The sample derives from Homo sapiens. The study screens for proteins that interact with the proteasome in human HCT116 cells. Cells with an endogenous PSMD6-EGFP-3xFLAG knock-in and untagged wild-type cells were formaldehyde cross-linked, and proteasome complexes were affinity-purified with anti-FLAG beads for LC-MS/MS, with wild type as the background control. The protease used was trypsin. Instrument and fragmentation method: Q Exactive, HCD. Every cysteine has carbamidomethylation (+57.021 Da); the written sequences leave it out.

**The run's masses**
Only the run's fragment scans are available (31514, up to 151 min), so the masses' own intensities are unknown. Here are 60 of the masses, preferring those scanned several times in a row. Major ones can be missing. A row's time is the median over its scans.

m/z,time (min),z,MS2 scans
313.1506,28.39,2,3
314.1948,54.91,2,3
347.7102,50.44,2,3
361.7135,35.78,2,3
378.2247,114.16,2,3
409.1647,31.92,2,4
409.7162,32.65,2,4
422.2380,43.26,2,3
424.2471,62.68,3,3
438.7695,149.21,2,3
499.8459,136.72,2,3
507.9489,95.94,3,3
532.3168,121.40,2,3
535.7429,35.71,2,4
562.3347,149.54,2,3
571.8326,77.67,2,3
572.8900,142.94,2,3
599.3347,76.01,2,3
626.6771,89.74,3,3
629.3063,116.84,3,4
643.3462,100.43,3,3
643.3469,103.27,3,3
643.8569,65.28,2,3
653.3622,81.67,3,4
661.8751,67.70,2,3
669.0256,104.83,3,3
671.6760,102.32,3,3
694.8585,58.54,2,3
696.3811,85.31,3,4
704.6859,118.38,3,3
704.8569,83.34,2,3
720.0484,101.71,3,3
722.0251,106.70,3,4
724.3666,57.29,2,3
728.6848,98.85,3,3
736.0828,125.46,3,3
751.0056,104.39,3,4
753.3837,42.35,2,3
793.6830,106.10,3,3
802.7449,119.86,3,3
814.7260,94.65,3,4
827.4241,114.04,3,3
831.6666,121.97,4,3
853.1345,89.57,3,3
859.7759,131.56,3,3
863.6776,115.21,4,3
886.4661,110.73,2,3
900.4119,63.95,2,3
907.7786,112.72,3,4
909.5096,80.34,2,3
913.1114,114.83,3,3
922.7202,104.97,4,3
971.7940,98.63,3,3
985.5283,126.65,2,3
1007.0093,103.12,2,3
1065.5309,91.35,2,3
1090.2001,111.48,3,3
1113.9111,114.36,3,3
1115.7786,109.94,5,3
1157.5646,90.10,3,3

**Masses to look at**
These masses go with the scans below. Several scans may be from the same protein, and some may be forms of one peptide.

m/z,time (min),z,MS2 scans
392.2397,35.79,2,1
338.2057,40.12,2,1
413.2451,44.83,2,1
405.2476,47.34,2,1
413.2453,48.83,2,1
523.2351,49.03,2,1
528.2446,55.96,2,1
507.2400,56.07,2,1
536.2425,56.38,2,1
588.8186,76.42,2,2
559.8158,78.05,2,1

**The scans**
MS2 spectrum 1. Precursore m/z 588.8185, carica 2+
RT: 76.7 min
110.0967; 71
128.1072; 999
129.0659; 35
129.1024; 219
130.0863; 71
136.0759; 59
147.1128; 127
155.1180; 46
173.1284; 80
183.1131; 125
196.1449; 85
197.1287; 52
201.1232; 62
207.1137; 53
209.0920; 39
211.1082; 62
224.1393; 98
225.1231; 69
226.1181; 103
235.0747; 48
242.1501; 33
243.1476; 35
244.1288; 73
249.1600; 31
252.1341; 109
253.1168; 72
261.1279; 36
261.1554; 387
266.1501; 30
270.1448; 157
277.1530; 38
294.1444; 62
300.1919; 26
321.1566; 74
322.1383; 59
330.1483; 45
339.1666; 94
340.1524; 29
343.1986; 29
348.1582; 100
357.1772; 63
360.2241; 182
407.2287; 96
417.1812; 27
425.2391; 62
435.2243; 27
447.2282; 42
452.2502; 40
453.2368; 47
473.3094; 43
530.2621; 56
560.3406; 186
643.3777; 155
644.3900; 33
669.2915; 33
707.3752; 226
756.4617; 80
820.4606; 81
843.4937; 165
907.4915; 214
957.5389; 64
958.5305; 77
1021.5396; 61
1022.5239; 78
Potential peptides: {"(ac)-LNSLM(ox)SLVNK": "80%", "anything else": "20%"}
Peaks accounted for:
110.0967; 71 "n/a"
128.1072; 999 "a1"
129.0659; 35 "n/a"
129.1024; 219 "y1-H2O"
130.0863; 71 "y1-NH3"
136.0759; 59 "n/a"
147.1128; 127 "y1"
155.1180; 46 "n/a"
173.1284; 80 "int. SL-CO"
183.1131; 125 "int. SL-H2O"
196.1449; 85 "n/a"
197.1287; 52 "n/a"
201.1232; 62 "int. SL"
207.1137; 53 "n/a"
209.0920; 39 "n/a"
211.1082; 62 "n/a"
224.1393; 98 "n/a"
225.1231; 69 "n/a"
226.1181; 103 "n/a"
235.0747; 48 "int. M(ox)S"
242.1501; 33 "a2"
243.1476; 35 "y2-H2O"
244.1288; 73 "y2-NH3"
249.1600; 31 "n/a"
252.1341; 109 "b2-H2O"
253.1168; 72 "b2-NH3"
261.1279; 36 "int. LM(ox)"
261.1554; 387 "y2"
266.1501; 30 "n/a"
270.1448; 157 "b2"
277.1530; 38 "n/a"
294.1444; 62 "n/a"
300.1919; 26 "int. SLV"
321.1566; 74 "n/a"
322.1383; 59 "n/a"
330.1483; 45 "int. SLM(ox)-H2O"
339.1666; 94 "b3-H2O"
340.1524; 29 "b3-NH3"
343.1986; 29 "y3-NH3"
348.1582; 100 "int. SLM(ox)"
357.1772; 63 "b3"
360.2241; 182 "y3"
407.2287; 96 "n/a"
417.1812; 27 "n/a"
425.2391; 62 "n/a"
435.2243; 27 "n/a"
447.2282; 42 "int. M(ox)SLV"
452.2502; 40 "b4-H2O"
453.2368; 47 "b4-NH3"
473.3094; 43 "y4"
530.2621; 56 "n/a"
560.3406; 186 "y5"
643.3777; 155 "y6-CH4SO"
644.3900; 33 "n/a"
669.2915; 33 "n/a"
707.3752; 226 "y6"
756.4617; 80 "y7-CH4SO"
820.4606; 81 "y7"
843.4937; 165 "y8-CH4SO"
907.4915; 214 "y8"
957.5389; 64 "y9-CH4SO"
958.5305; 77 "n/a"
1021.5396; 61 "y9"
1022.5239; 78 "n/a"

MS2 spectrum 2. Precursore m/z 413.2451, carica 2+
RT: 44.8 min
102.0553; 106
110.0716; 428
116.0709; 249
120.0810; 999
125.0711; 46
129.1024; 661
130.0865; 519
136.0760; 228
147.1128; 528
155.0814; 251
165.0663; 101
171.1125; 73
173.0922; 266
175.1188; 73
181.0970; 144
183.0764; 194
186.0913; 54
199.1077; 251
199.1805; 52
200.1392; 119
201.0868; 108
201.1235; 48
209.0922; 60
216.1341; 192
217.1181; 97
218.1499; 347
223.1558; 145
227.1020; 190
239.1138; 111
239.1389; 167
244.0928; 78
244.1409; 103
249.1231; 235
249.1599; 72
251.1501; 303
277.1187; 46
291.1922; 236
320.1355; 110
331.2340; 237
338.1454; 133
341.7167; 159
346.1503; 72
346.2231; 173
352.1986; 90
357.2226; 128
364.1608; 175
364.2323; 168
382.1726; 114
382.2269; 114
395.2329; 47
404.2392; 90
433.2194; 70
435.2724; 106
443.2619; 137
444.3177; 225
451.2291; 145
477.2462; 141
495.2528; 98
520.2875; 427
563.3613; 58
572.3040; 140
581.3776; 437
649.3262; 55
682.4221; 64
Potential peptides: {"(ac)-TTHLIAK": "85%", "anything else": "15%"}
Peaks accounted for:
102.0553; 106 "n/a"
110.0716; 428 "imm H"
116.0709; 249 "a1"
120.0810; 999 "n/a"
125.0711; 46 "n/a"
129.1024; 661 "y1-H2O"
130.0865; 519 "y1-NH3"
136.0760; 228 "n/a"
147.1128; 528 "y1"
155.0814; 251 "n/a"
165.0663; 101 "n/a"
171.1125; 73 "n/a"
173.0922; 266 "n/a"
175.1188; 73 "n/a"
181.0970; 144 "n/a"
183.0764; 194 "n/a"
186.0913; 54 "n/a"
199.1077; 251 "n/a"
199.1805; 52 "n/a"
200.1392; 119 "y2-H2O"
201.0868; 108 "n/a"
201.1235; 48 "y2-NH3"
209.0922; 60 "n/a"
216.1341; 192 "n/a"
217.1181; 97 "a2"
218.1499; 347 "y2"
223.1558; 145 "n/a"
227.1020; 190 "b2-H2O"
239.1138; 111 "n/a"
239.1389; 167 "n/a"
244.0928; 78 "n/a"
244.1409; 103 "n/a"
249.1231; 235 "n/a"
249.1599; 72 "n/a"
251.1501; 303 "n/a"
277.1187; 46 "n/a"
291.1922; 236 "y5^2+"
320.1355; 110 "n/a"
331.2340; 237 "y3"
338.1454; 133 "n/a"
341.7167; 159 "y6^2+"
346.1503; 72 "n/a"
346.2231; 173 "n/a"
352.1986; 90 "int. THL"
357.2226; 128 "n/a"
364.1608; 175 "b3-H2O"
364.2323; 168 "int. HLI"
382.1726; 114 "b3"
382.2269; 114 "n/a"
395.2329; 47 "n/a"
404.2392; 90 "parent-H2O^2+"
433.2194; 70 "n/a"
435.2724; 106 "int. HLIA"
443.2619; 137 "n/a"
444.3177; 225 "y4"
451.2291; 145 "n/a"
477.2462; 141 "b4-H2O"
495.2528; 98 "b4"
520.2875; 427 "n/a"
563.3613; 58 "n/a"
572.3040; 140 "n/a"
581.3776; 437 "y5"
649.3262; 55 "n/a"
682.4221; 64 "y6"

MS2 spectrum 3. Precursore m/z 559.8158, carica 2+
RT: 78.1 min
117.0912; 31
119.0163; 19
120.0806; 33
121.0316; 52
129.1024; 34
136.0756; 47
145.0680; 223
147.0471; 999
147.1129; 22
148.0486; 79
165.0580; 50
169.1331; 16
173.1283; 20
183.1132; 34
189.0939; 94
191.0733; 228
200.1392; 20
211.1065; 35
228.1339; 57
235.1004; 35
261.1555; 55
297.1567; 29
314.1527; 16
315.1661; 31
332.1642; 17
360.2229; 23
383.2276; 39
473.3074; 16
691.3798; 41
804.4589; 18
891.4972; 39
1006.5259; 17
Potential peptides: {"LNSLMSLVNK": "99%"}
Peaks accounted for:
117.0912; 31 "n/a"
119.0163; 19 "n/a"
120.0806; 33 "n/a"
121.0316; 52 "n/a"
129.1024; 34 "y1-H2O"
136.0756; 47 "n/a"
145.0680; 223 "n/a"
147.0471; 999 "n/a"
147.1129; 22 "y1"
148.0486; 79 "n/a"
165.0580; 50 "n/a"
169.1331; 16 "n/a"
173.1283; 20 "n/a"
183.1132; 34 "n/a"
189.0939; 94 "n/a"
191.0733; 228 "n/a"
200.1392; 20 "a2"
211.1065; 35 "b2-NH3"
228.1339; 57 "b2"
235.1004; 35 "n/a"
261.1555; 55 "y2"
297.1567; 29 "b3-H2O"
314.1527; 16 "n/a"
315.1661; 31 "b3"
332.1642; 17 "n/a"
360.2229; 23 "y3"
383.2276; 39 "n/a"
473.3074; 16 "y4"
691.3798; 41 "y6"
804.4589; 18 "y7"
891.4972; 39 "y8"
1006.5259; 17 "n/a"

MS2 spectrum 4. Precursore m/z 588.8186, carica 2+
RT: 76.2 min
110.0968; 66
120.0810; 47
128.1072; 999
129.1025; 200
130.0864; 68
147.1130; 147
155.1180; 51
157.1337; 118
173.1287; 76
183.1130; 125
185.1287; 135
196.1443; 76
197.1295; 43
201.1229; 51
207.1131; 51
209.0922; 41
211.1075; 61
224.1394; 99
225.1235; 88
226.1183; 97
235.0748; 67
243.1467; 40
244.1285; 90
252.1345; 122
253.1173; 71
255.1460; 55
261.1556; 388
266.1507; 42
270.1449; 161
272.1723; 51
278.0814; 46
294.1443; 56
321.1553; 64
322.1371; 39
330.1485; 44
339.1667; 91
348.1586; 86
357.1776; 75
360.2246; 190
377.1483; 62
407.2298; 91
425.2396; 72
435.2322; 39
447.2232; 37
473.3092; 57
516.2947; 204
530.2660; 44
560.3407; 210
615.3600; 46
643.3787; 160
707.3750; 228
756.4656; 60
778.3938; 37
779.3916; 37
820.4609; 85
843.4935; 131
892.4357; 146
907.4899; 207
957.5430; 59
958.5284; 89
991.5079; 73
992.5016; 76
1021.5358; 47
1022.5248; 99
Against scan 3, this peptide measures about 58.01 Da heavier. Recurring here: that scan's y1, y2, y3 and y4.
Potential peptides: {"(ac)-LNSLM(ox)SLVNK": "85%", "anything else": "15%"}
Peaks accounted for:
110.0968; 66 "n/a"
120.0810; 47 "n/a"
128.1072; 999 "a1"
129.1025; 200 "y1-H2O"
130.0864; 68 "y1-NH3"
147.1130; 147 "y1"
155.1180; 51 "n/a"
157.1337; 118 "n/a"
173.1287; 76 "int. SL-CO"
183.1130; 125 "int. SL-H2O"
185.1287; 135 "n/a"
196.1443; 76 "n/a"
197.1295; 43 "n/a"
201.1229; 51 "int. SL"
207.1131; 51 "n/a"
209.0922; 41 "n/a"
211.1075; 61 "n/a"
224.1394; 99 "n/a"
225.1235; 88 "n/a"
226.1183; 97 "n/a"
235.0748; 67 "int. M(ox)S"
243.1467; 40 "y2-H2O"
244.1285; 90 "y2-NH3"
252.1345; 122 "b2-H2O"
253.1173; 71 "b2-NH3"
255.1460; 55 "n/a"
261.1556; 388 "y2"
266.1507; 42 "n/a"
270.1449; 161 "b2"
272.1723; 51 "n/a"
278.0814; 46 "n/a"
294.1443; 56 "n/a"
321.1553; 64 "n/a"
322.1371; 39 "n/a"
330.1485; 44 "int. SLM(ox)-H2O"
339.1667; 91 "b3-H2O"
348.1586; 86 "int. SLM(ox)"
357.1776; 75 "b3"
360.2246; 190 "y3"
377.1483; 62 "n/a"
407.2298; 91 "n/a"
425.2396; 72 "n/a"
435.2322; 39 "n/a"
447.2232; 37 "n/a"
473.3092; 57 "y4"
516.2947; 204 "n/a"
530.2660; 44 "n/a"
560.3407; 210 "y5"
615.3600; 46 "n/a"
643.3787; 160 "y6-CH4SO"
707.3750; 228 "y6"
756.4656; 60 "y7-CH4SO"
778.3938; 37 "n/a"
779.3916; 37 "n/a"
820.4609; 85 "y7"
843.4935; 131 "y8-CH4SO"
892.4357; 146 "n/a"
907.4899; 207 "y8"
957.5430; 59 "y9-CH4SO"
958.5284; 89 "n/a"
991.5079; 73 "n/a"
992.5016; 76 "n/a"
1021.5358; 47 "y9"
1022.5248; 99 "n/a"

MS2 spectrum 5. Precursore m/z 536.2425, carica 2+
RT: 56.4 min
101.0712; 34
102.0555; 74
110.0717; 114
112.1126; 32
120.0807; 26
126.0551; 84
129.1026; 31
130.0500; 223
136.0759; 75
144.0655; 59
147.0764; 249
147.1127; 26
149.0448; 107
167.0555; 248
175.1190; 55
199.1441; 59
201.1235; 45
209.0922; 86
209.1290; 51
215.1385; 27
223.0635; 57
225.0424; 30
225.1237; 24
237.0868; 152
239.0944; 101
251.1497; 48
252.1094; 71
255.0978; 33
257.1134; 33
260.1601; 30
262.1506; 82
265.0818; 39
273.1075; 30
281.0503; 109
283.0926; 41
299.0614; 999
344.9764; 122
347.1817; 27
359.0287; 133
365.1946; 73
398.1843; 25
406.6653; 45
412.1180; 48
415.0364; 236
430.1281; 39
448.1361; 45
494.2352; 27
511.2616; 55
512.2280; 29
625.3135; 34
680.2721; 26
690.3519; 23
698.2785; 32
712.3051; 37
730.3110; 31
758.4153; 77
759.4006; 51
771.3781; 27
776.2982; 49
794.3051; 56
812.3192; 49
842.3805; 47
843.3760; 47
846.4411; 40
Potential peptides: {"(ac)-EEM(ox)IHNLQ": "85%", "anything else": "15%"}
Peaks accounted for:
101.0712; 34 "imm Q"
102.0555; 74 "imm E"
110.0717; 114 "imm H"
112.1126; 32 "n/a"
120.0807; 26 "n/a"
126.0551; 84 "n/a"
129.1026; 31 "n/a"
130.0500; 223 "y1-NH3"
136.0759; 75 "n/a"
144.0655; 59 "a1"
147.0764; 249 "y1"
147.1127; 26 "n/a"
149.0448; 107 "n/a"
167.0555; 248 "n/a"
175.1190; 55 "n/a"
199.1441; 59 "n/a"
201.1235; 45 "n/a"
209.0922; 86 "n/a"
209.1290; 51 "n/a"
215.1385; 27 "n/a"
223.0635; 57 "n/a"
225.0424; 30 "n/a"
225.1237; 24 "n/a"
237.0868; 152 "n/a"
239.0944; 101 "n/a"
251.1497; 48 "n/a"
252.1094; 71 "n/a"
255.0978; 33 "n/a"
257.1134; 33 "n/a"
260.1601; 30 "y2"
262.1506; 82 "n/a"
265.0818; 39 "n/a"
273.1075; 30 "a2"
281.0503; 109 "n/a"
283.0926; 41 "b2-H2O"
299.0614; 999 "n/a"
344.9764; 122 "n/a"
347.1817; 27 "n/a"
359.0287; 133 "n/a"
365.1946; 73 "int. IHN"
398.1843; 25 "int. M(ox)IH"
406.6653; 45 "b6^2+"
412.1180; 48 "n/a"
415.0364; 236 "n/a"
430.1281; 39 "b3-H2O"
448.1361; 45 "b3"
494.2352; 27 "y4-NH3"
511.2616; 55 "y4"
512.2280; 29 "int. M(ox)IHN"
625.3135; 34 "n/a"
680.2721; 26 "b5-H2O"
690.3519; 23 "n/a"
698.2785; 32 "b5"
712.3051; 37 "n/a"
730.3110; 31 "n/a"
758.4153; 77 "n/a"
759.4006; 51 "n/a"
771.3781; 27 "y6"
776.2982; 49 "n/a"
794.3051; 56 "b6-H2O"
812.3192; 49 "b6"
842.3805; 47 "n/a"
843.3760; 47 "n/a"
846.4411; 40 "n/a"

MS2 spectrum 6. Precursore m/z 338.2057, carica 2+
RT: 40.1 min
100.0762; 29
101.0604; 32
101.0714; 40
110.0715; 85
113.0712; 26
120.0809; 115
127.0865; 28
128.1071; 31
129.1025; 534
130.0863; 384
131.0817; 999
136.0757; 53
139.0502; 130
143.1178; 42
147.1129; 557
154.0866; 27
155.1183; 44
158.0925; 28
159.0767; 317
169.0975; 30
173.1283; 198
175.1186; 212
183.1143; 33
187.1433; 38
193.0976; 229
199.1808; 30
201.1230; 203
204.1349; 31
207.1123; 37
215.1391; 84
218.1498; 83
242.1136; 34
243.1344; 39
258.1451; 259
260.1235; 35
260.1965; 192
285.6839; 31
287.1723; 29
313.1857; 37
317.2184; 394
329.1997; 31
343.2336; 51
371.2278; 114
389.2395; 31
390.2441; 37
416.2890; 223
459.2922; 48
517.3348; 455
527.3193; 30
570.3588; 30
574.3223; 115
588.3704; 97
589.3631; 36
Potential peptides: none found

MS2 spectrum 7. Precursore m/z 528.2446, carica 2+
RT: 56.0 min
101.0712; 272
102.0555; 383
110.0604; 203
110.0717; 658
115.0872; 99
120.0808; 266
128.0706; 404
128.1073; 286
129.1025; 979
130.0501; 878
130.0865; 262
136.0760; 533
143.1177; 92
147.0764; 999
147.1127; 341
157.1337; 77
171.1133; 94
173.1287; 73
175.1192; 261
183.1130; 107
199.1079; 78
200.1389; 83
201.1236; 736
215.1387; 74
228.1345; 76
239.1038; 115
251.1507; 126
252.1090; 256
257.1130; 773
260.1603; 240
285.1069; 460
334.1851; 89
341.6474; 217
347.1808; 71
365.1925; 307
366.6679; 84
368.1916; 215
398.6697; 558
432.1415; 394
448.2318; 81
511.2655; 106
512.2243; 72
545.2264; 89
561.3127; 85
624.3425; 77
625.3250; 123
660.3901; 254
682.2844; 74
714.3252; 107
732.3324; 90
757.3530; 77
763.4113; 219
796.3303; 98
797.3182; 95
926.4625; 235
Relative to scan 5, the neutral mass is about 16.00 Da lighter. Recurring here: that scan's y1, y2 and y4. Shifted by that mass, divided by the ion's charge: scan 5's b3 to 432.1415, b5 to 682.2844, b6 to 796.3303, b6^2+ to 398.6697.
Potential peptides: {"(+26)-EEM(ox)IHNLQ": "90%"}
Peaks accounted for:
101.0712; 272 "imm Q"
102.0555; 383 "imm E"
110.0604; 203 "n/a"
110.0717; 658 "imm H"
115.0872; 99 "n/a"
120.0808; 266 "n/a"
128.0706; 404 "a1"
128.1073; 286 "n/a"
129.1025; 979 "n/a"
130.0501; 878 "y1-NH3"
130.0865; 262 "n/a"
136.0760; 533 "n/a"
143.1177; 92 "n/a"
147.0764; 999 "y1"
147.1127; 341 "n/a"
157.1337; 77 "n/a"
171.1133; 94 "n/a"
173.1287; 73 "n/a"
175.1192; 261 "n/a"
183.1130; 107 "n/a"
199.1079; 78 "n/a"
200.1389; 83 "int. NL-CO"
201.1236; 736 "n/a"
215.1387; 74 "n/a"
228.1345; 76 "int. NL"
239.1038; 115 "n/a"
251.1507; 126 "int. IH"
252.1090; 256 "int. HN"
257.1130; 773 "a2"
260.1603; 240 "y2"
285.1069; 460 "b2"
334.1851; 89 "n/a"
341.6474; 217 "b5^2+"
347.1808; 71 "n/a"
365.1925; 307 "int. IHN"
366.6679; 84 "n/a"
368.1916; 215 "n/a"
398.6697; 558 "b6^2+"
432.1415; 394 "b3"
448.2318; 81 "n/a"
511.2655; 106 "y4"
512.2243; 72 "int. M(ox)IHN"
545.2264; 89 "b4"
561.3127; 85 "n/a"
624.3425; 77 "y5"
625.3250; 123 "n/a"
660.3901; 254 "n/a"
682.2844; 74 "b5"
714.3252; 107 "n/a"
732.3324; 90 "b6-CH4SO"
757.3530; 77 "n/a"
763.4113; 219 "n/a"
796.3303; 98 "b6"
797.3182; 95 "n/a"
926.4625; 235 "n/a"

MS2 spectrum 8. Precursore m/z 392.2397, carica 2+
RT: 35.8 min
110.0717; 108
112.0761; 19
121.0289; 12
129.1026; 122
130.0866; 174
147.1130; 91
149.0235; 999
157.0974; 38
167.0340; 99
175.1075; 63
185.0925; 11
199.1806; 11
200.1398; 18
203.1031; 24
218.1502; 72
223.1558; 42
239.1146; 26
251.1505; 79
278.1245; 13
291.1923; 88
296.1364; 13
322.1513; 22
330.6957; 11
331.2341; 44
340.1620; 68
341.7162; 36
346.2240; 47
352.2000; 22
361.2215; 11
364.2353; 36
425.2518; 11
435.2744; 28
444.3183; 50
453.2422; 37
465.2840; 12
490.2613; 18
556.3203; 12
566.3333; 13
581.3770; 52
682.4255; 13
Compared with scan 2, this peptide measures about 42.01 Da lighter. Shared peaks include scan 2's y1, y2, y3, y4, y5, y5^2+, y6 and y6^2+. Shifted by that mass: scan 2's b3 to 340.1620, b4 to 453.2422.
Potential peptides: {"TTHLIAK": "99%"}
Peaks accounted for:
110.0717; 108 "imm H"
112.0761; 19 "n/a"
121.0289; 12 "n/a"
129.1026; 122 "y1-H2O"
130.0866; 174 "y1-NH3"
147.1130; 91 "y1"
149.0235; 999 "n/a"
157.0974; 38 "n/a"
167.0340; 99 "n/a"
175.1075; 63 "a2"
185.0925; 11 "b2-H2O"
199.1806; 11 "n/a"
200.1398; 18 "y2-H2O"
203.1031; 24 "b2"
218.1502; 72 "y2"
223.1558; 42 "n/a"
239.1146; 26 "n/a"
251.1505; 79 "n/a"
278.1245; 13 "n/a"
291.1923; 88 "y5^2+"
296.1364; 13 "n/a"
322.1513; 22 "b3-H2O"
330.6957; 11 "n/a"
331.2341; 44 "y3"
340.1620; 68 "b3"
341.7162; 36 "y6^2+"
346.2240; 47 "n/a"
352.2000; 22 "int. THL"
361.2215; 11 "n/a"
364.2353; 36 "int. HLI"
425.2518; 11 "a4"
435.2744; 28 "int. HLIA"
444.3183; 50 "y4"
453.2422; 37 "b4"
465.2840; 12 "int. THLI"
490.2613; 18 "n/a"
556.3203; 12 "n/a"
566.3333; 13 "b5"
581.3770; 52 "y5"
682.4255; 13 "y6"

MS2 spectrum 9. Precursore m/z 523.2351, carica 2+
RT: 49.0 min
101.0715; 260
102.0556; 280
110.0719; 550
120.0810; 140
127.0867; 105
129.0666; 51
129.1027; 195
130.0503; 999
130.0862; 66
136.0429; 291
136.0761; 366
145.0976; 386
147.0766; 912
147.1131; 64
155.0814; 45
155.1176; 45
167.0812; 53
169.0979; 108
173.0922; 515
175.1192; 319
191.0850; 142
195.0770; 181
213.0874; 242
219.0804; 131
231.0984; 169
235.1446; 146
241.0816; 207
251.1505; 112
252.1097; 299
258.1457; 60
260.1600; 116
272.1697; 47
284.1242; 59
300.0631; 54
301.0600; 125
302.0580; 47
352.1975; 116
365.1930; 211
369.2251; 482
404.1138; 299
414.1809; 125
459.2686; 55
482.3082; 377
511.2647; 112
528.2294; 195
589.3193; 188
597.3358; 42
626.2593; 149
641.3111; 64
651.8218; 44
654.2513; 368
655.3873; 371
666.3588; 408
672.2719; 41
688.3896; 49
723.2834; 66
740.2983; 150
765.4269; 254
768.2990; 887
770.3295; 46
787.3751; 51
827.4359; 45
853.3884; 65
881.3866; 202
Relative to scan 7, this peptide measures about 10.02 Da lighter. The peaks in common include scan 7's y1, y2 and y4. Moved by the same mass: that scan's b5 to 672.2719.
Potential peptides: {"EEM(diox)IHNLQ": "90%"}
Peaks accounted for:
101.0715; 260 "imm Q"
102.0556; 280 "a1"
110.0719; 550 "imm H"
120.0810; 140 "n/a"
127.0867; 105 "n/a"
129.0666; 51 "y1-H2O"
129.1027; 195 "n/a"
130.0503; 999 "y1-NH3"
130.0862; 66 "n/a"
136.0429; 291 "n/a"
136.0761; 366 "n/a"
145.0976; 386 "n/a"
147.0766; 912 "y1"
147.1131; 64 "n/a"
155.0814; 45 "n/a"
155.1176; 45 "n/a"
167.0812; 53 "n/a"
169.0979; 108 "n/a"
173.0922; 515 "n/a"
175.1192; 319 "n/a"
191.0850; 142 "n/a"
195.0770; 181 "n/a"
213.0874; 242 "n/a"
219.0804; 131 "n/a"
231.0984; 169 "a2"
235.1446; 146 "n/a"
241.0816; 207 "b2-H2O"
251.1505; 112 "n/a"
252.1097; 299 "n/a"
258.1457; 60 "n/a"
260.1600; 116 "y2"
272.1697; 47 "n/a"
284.1242; 59 "n/a"
300.0631; 54 "n/a"
301.0600; 125 "n/a"
302.0580; 47 "n/a"
352.1975; 116 "n/a"
365.1930; 211 "int. IHN"
369.2251; 482 "n/a"
404.1138; 299 "b3-H2O"
414.1809; 125 "int. M(diox)IH"
459.2686; 55 "n/a"
482.3082; 377 "n/a"
511.2647; 112 "y4"
528.2294; 195 "n/a"
589.3193; 188 "n/a"
597.3358; 42 "n/a"
626.2593; 149 "n/a"
641.3111; 64 "n/a"
651.8218; 44 "n/a"
654.2513; 368 "b5-H2O"
655.3873; 371 "n/a"
666.3588; 408 "n/a"
672.2719; 41 "b5"
688.3896; 49 "n/a"
723.2834; 66 "n/a"
740.2983; 150 "n/a"
765.4269; 254 "n/a"
768.2990; 887 "b6-H2O"
770.3295; 46 "n/a"
787.3751; 51 "y6"
827.4359; 45 "n/a"
853.3884; 65 "n/a"
881.3866; 202 "b7-H2O"

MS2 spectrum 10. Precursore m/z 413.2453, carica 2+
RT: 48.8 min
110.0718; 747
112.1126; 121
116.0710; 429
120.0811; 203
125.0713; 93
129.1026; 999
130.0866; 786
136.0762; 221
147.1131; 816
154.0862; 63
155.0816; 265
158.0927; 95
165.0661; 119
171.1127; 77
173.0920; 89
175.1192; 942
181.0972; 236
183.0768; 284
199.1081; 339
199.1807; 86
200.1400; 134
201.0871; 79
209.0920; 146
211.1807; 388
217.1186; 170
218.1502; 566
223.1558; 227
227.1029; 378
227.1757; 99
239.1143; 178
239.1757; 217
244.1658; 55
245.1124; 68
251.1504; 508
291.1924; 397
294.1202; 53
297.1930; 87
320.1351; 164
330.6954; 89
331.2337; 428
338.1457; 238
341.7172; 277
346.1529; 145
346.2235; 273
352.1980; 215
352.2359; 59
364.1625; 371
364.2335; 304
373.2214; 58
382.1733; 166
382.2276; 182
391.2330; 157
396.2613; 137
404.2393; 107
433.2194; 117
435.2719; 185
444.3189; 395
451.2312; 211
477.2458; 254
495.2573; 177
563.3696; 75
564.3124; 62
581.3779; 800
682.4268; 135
The same precursor as scan 2, but 4 min later. The peaks in common include that scan's y1, y2, y3, y4, y5, y5^2+, y6 and y6^2+.
Potential peptides: {"(ac)-TTHLIAK": "90%"}
Peaks accounted for:
110.0718; 747 "imm H"
112.1126; 121 "n/a"
116.0710; 429 "a1"
120.0811; 203 "n/a"
125.0713; 93 "n/a"
129.1026; 999 "y1-H2O"
130.0866; 786 "y1-NH3"
136.0762; 221 "n/a"
147.1131; 816 "y1"
154.0862; 63 "n/a"
155.0816; 265 "n/a"
158.0927; 95 "n/a"
165.0661; 119 "n/a"
171.1127; 77 "n/a"
173.0920; 89 "n/a"
175.1192; 942 "n/a"
181.0972; 236 "n/a"
183.0768; 284 "n/a"
199.1081; 339 "n/a"
199.1807; 86 "int. LI-CO"
200.1400; 134 "y2-H2O"
201.0871; 79 "n/a"
209.0920; 146 "n/a"
211.1807; 388 "n/a"
217.1186; 170 "a2"
218.1502; 566 "y2"
223.1558; 227 "int. HL-CO"
227.1029; 378 "b2-H2O"
227.1757; 99 "int. LI"
239.1143; 178 "int. TH"
239.1757; 217 "n/a"
244.1658; 55 "n/a"
245.1124; 68 "b2"
251.1504; 508 "int. HL"
291.1924; 397 "y5^2+"
294.1202; 53 "n/a"
297.1930; 87 "n/a"
320.1351; 164 "n/a"
330.6954; 89 "n/a"
331.2337; 428 "y3"
338.1457; 238 "n/a"
341.7172; 277 "y6^2+"
346.1529; 145 "n/a"
346.2235; 273 "n/a"
352.1980; 215 "int. THL"
352.2359; 59 "n/a"
364.1625; 371 "b3-H2O"
364.2335; 304 "int. HLI"
373.2214; 58 "n/a"
382.1733; 166 "b3"
382.2276; 182 "n/a"
391.2330; 157 "n/a"
396.2613; 137 "n/a"
404.2393; 107 "parent-H2O^2+"
433.2194; 117 "n/a"
435.2719; 185 "int. HLIA"
444.3189; 395 "y4"
451.2312; 211 "n/a"
477.2458; 254 "b4-H2O"
495.2573; 177 "b4"
563.3696; 75 "n/a"
564.3124; 62 "n/a"
581.3779; 800 "y5"
682.4268; 135 "y6"

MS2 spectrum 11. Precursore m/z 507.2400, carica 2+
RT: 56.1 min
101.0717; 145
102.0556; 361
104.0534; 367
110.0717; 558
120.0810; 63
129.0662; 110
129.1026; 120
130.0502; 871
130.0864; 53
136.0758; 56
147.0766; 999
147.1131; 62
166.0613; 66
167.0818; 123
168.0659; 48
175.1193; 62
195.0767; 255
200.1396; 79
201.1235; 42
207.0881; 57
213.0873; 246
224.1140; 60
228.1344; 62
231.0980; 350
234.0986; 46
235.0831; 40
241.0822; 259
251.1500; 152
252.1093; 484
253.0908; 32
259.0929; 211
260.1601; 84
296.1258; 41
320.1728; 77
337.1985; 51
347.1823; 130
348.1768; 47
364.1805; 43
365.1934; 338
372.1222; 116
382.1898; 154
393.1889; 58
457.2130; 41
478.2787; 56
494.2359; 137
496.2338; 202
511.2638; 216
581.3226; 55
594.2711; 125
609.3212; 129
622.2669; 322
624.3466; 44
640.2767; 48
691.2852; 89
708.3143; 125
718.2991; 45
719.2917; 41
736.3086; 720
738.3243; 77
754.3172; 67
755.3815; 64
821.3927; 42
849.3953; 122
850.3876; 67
Compared with scan 9, this peptide measures about 31.99 Da lighter. Shared peaks include scan 9's y1, y2 and y4. Shifted by that mass: that scan's b5 to 640.2767, y6 to 755.3815.
Potential peptides: {"EEMIHNLQ": "99%"}
Peaks accounted for:
101.0717; 145 "imm Q"
102.0556; 361 "a1"
104.0534; 367 "imm M"
110.0717; 558 "imm H"
120.0810; 63 "n/a"
129.0662; 110 "y1-H2O"
129.1026; 120 "n/a"
130.0502; 871 "y1-NH3"
130.0864; 53 "n/a"
136.0758; 56 "n/a"
147.0766; 999 "y1"
147.1131; 62 "n/a"
166.0613; 66 "n/a"
167.0818; 123 "n/a"
168.0659; 48 "n/a"
175.1193; 62 "n/a"
195.0767; 255 "n/a"
200.1396; 79 "int. NL-CO"
201.1235; 42 "n/a"
207.0881; 57 "n/a"
213.0873; 246 "n/a"
224.1140; 60 "int. HN-CO"
228.1344; 62 "int. NL"
231.0980; 350 "a2"
234.0986; 46 "n/a"
235.0831; 40 "n/a"
241.0822; 259 "b2-H2O"
251.1500; 152 "int. IH"
252.1093; 484 "int. HN"
253.0908; 32 "n/a"
259.0929; 211 "b2"
260.1601; 84 "y2"
296.1258; 41 "n/a"
320.1728; 77 "n/a"
337.1985; 51 "n/a"
347.1823; 130 "n/a"
348.1768; 47 "n/a"
364.1805; 43 "n/a"
365.1934; 338 "int. IHN"
372.1222; 116 "b3-H2O"
382.1898; 154 "int. MIH"
393.1889; 58 "n/a"
457.2130; 41 "n/a"
478.2787; 56 "int. IHNL"
494.2359; 137 "y4-NH3"
496.2338; 202 "int. MIHN"
511.2638; 216 "y4"
581.3226; 55 "n/a"
594.2711; 125 "n/a"
609.3212; 129 "n/a"
622.2669; 322 "b5-H2O"
624.3466; 44 "y5"
640.2767; 48 "b5"
691.2852; 89 "n/a"
708.3143; 125 "n/a"
718.2991; 45 "n/a"
719.2917; 41 "n/a"
736.3086; 720 "b6-H2O"
738.3243; 77 "n/a"
754.3172; 67 "b6"
755.3815; 64 "y6"
821.3927; 42 "n/a"
849.3953; 122 "b7-H2O"
850.3876; 67 "n/a"

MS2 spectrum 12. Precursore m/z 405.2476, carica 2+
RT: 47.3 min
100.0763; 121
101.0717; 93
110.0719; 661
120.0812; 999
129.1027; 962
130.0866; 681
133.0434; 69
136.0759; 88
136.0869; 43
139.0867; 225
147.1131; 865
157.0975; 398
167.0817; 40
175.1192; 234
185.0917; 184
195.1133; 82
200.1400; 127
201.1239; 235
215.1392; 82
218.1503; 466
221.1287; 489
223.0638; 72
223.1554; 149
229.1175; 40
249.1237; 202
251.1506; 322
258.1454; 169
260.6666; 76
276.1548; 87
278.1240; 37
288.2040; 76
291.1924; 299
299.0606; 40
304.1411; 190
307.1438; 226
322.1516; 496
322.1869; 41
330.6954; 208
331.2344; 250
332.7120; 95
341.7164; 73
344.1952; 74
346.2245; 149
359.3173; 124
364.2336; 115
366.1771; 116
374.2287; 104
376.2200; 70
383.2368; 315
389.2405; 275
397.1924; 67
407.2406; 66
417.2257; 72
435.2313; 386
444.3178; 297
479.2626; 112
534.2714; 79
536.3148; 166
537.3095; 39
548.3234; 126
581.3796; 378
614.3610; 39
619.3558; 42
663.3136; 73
Compared with scan 8, this peptide measures about 26.02 Da heavier. The peaks in common include scan 8's y1, y2, y3, y4, y5, y5^2+ and y6^2+. Moved by the same mass: that scan's b2 to 229.1175, b3 to 366.1771, b4 to 479.2626.
Potential peptides: {"(+26)-TTHLIAK": "90%"}
Peaks accounted for:
100.0763; 121 "a1"
101.0717; 93 "n/a"
110.0719; 661 "imm H"
120.0812; 999 "n/a"
129.1027; 962 "y1-H2O"
130.0866; 681 "y1-NH3"
133.0434; 69 "n/a"
136.0759; 88 "n/a"
136.0869; 43 "n/a"
139.0867; 225 "n/a"
147.1131; 865 "y1"
157.0975; 398 "n/a"
167.0817; 40 "n/a"
175.1192; 234 "n/a"
185.0917; 184 "n/a"
195.1133; 82 "n/a"
200.1400; 127 "y2-H2O"
201.1239; 235 "a2"
215.1392; 82 "n/a"
218.1503; 466 "y2"
221.1287; 489 "n/a"
223.0638; 72 "n/a"
223.1554; 149 "n/a"
229.1175; 40 "b2"
249.1237; 202 "n/a"
251.1506; 322 "n/a"
258.1454; 169 "n/a"
260.6666; 76 "n/a"
276.1548; 87 "n/a"
278.1240; 37 "n/a"
288.2040; 76 "n/a"
291.1924; 299 "y5^2+"
299.0606; 40 "n/a"
304.1411; 190 "n/a"
307.1438; 226 "n/a"
322.1516; 496 "n/a"
322.1869; 41 "n/a"
330.6954; 208 "n/a"
331.2344; 250 "y3"
332.7120; 95 "y6-H2O^2+"
341.7164; 73 "y6^2+"
344.1952; 74 "n/a"
346.2245; 149 "n/a"
359.3173; 124 "n/a"
364.2336; 115 "int. HLI"
366.1771; 116 "b3"
374.2287; 104 "n/a"
376.2200; 70 "n/a"
383.2368; 315 "n/a"
389.2405; 275 "n/a"
397.1924; 67 "n/a"
407.2406; 66 "n/a"
417.2257; 72 "n/a"
435.2313; 386 "n/a"
444.3178; 297 "y4"
479.2626; 112 "b4"
534.2714; 79 "n/a"
536.3148; 166 "n/a"
537.3095; 39 "n/a"
548.3234; 126 "n/a"
581.3796; 378 "y5"
614.3610; 39 "n/a"
619.3558; 42 "n/a"
663.3136; 73 "n/a"

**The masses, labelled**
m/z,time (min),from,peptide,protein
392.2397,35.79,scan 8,TTHLIAK,PSMD12
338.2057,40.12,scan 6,unassigned,-
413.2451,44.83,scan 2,(ac)-TTHLIAK,PSMD12
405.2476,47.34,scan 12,(+26)-TTHLIAK,PSMD12
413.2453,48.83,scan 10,(ac)-TTHLIAK,PSMD12
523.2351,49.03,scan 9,EEM(diox)IHNLQ,PSMD12
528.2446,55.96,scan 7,(+26)-EEM(ox)IHNLQ,PSMD12
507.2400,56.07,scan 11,EEMIHNLQ,PSMD12
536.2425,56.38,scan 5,(ac)-EEM(ox)IHNLQ,PSMD12
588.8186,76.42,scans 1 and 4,(ac)-LNSLM(ox)SLVNK,PSMD12
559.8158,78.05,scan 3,LNSLMSLVNK,PSMD12

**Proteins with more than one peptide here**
- Scans 2, 3, 4, 5, 7, 8, 9, 10, 11 and 12: 3 peptides of 26S proteasome non-ATPase regulatory subunit 12 (PSMD12, O00232). These scans cover residues 432-456 of its 456 residues. Scan 1 may belong here too.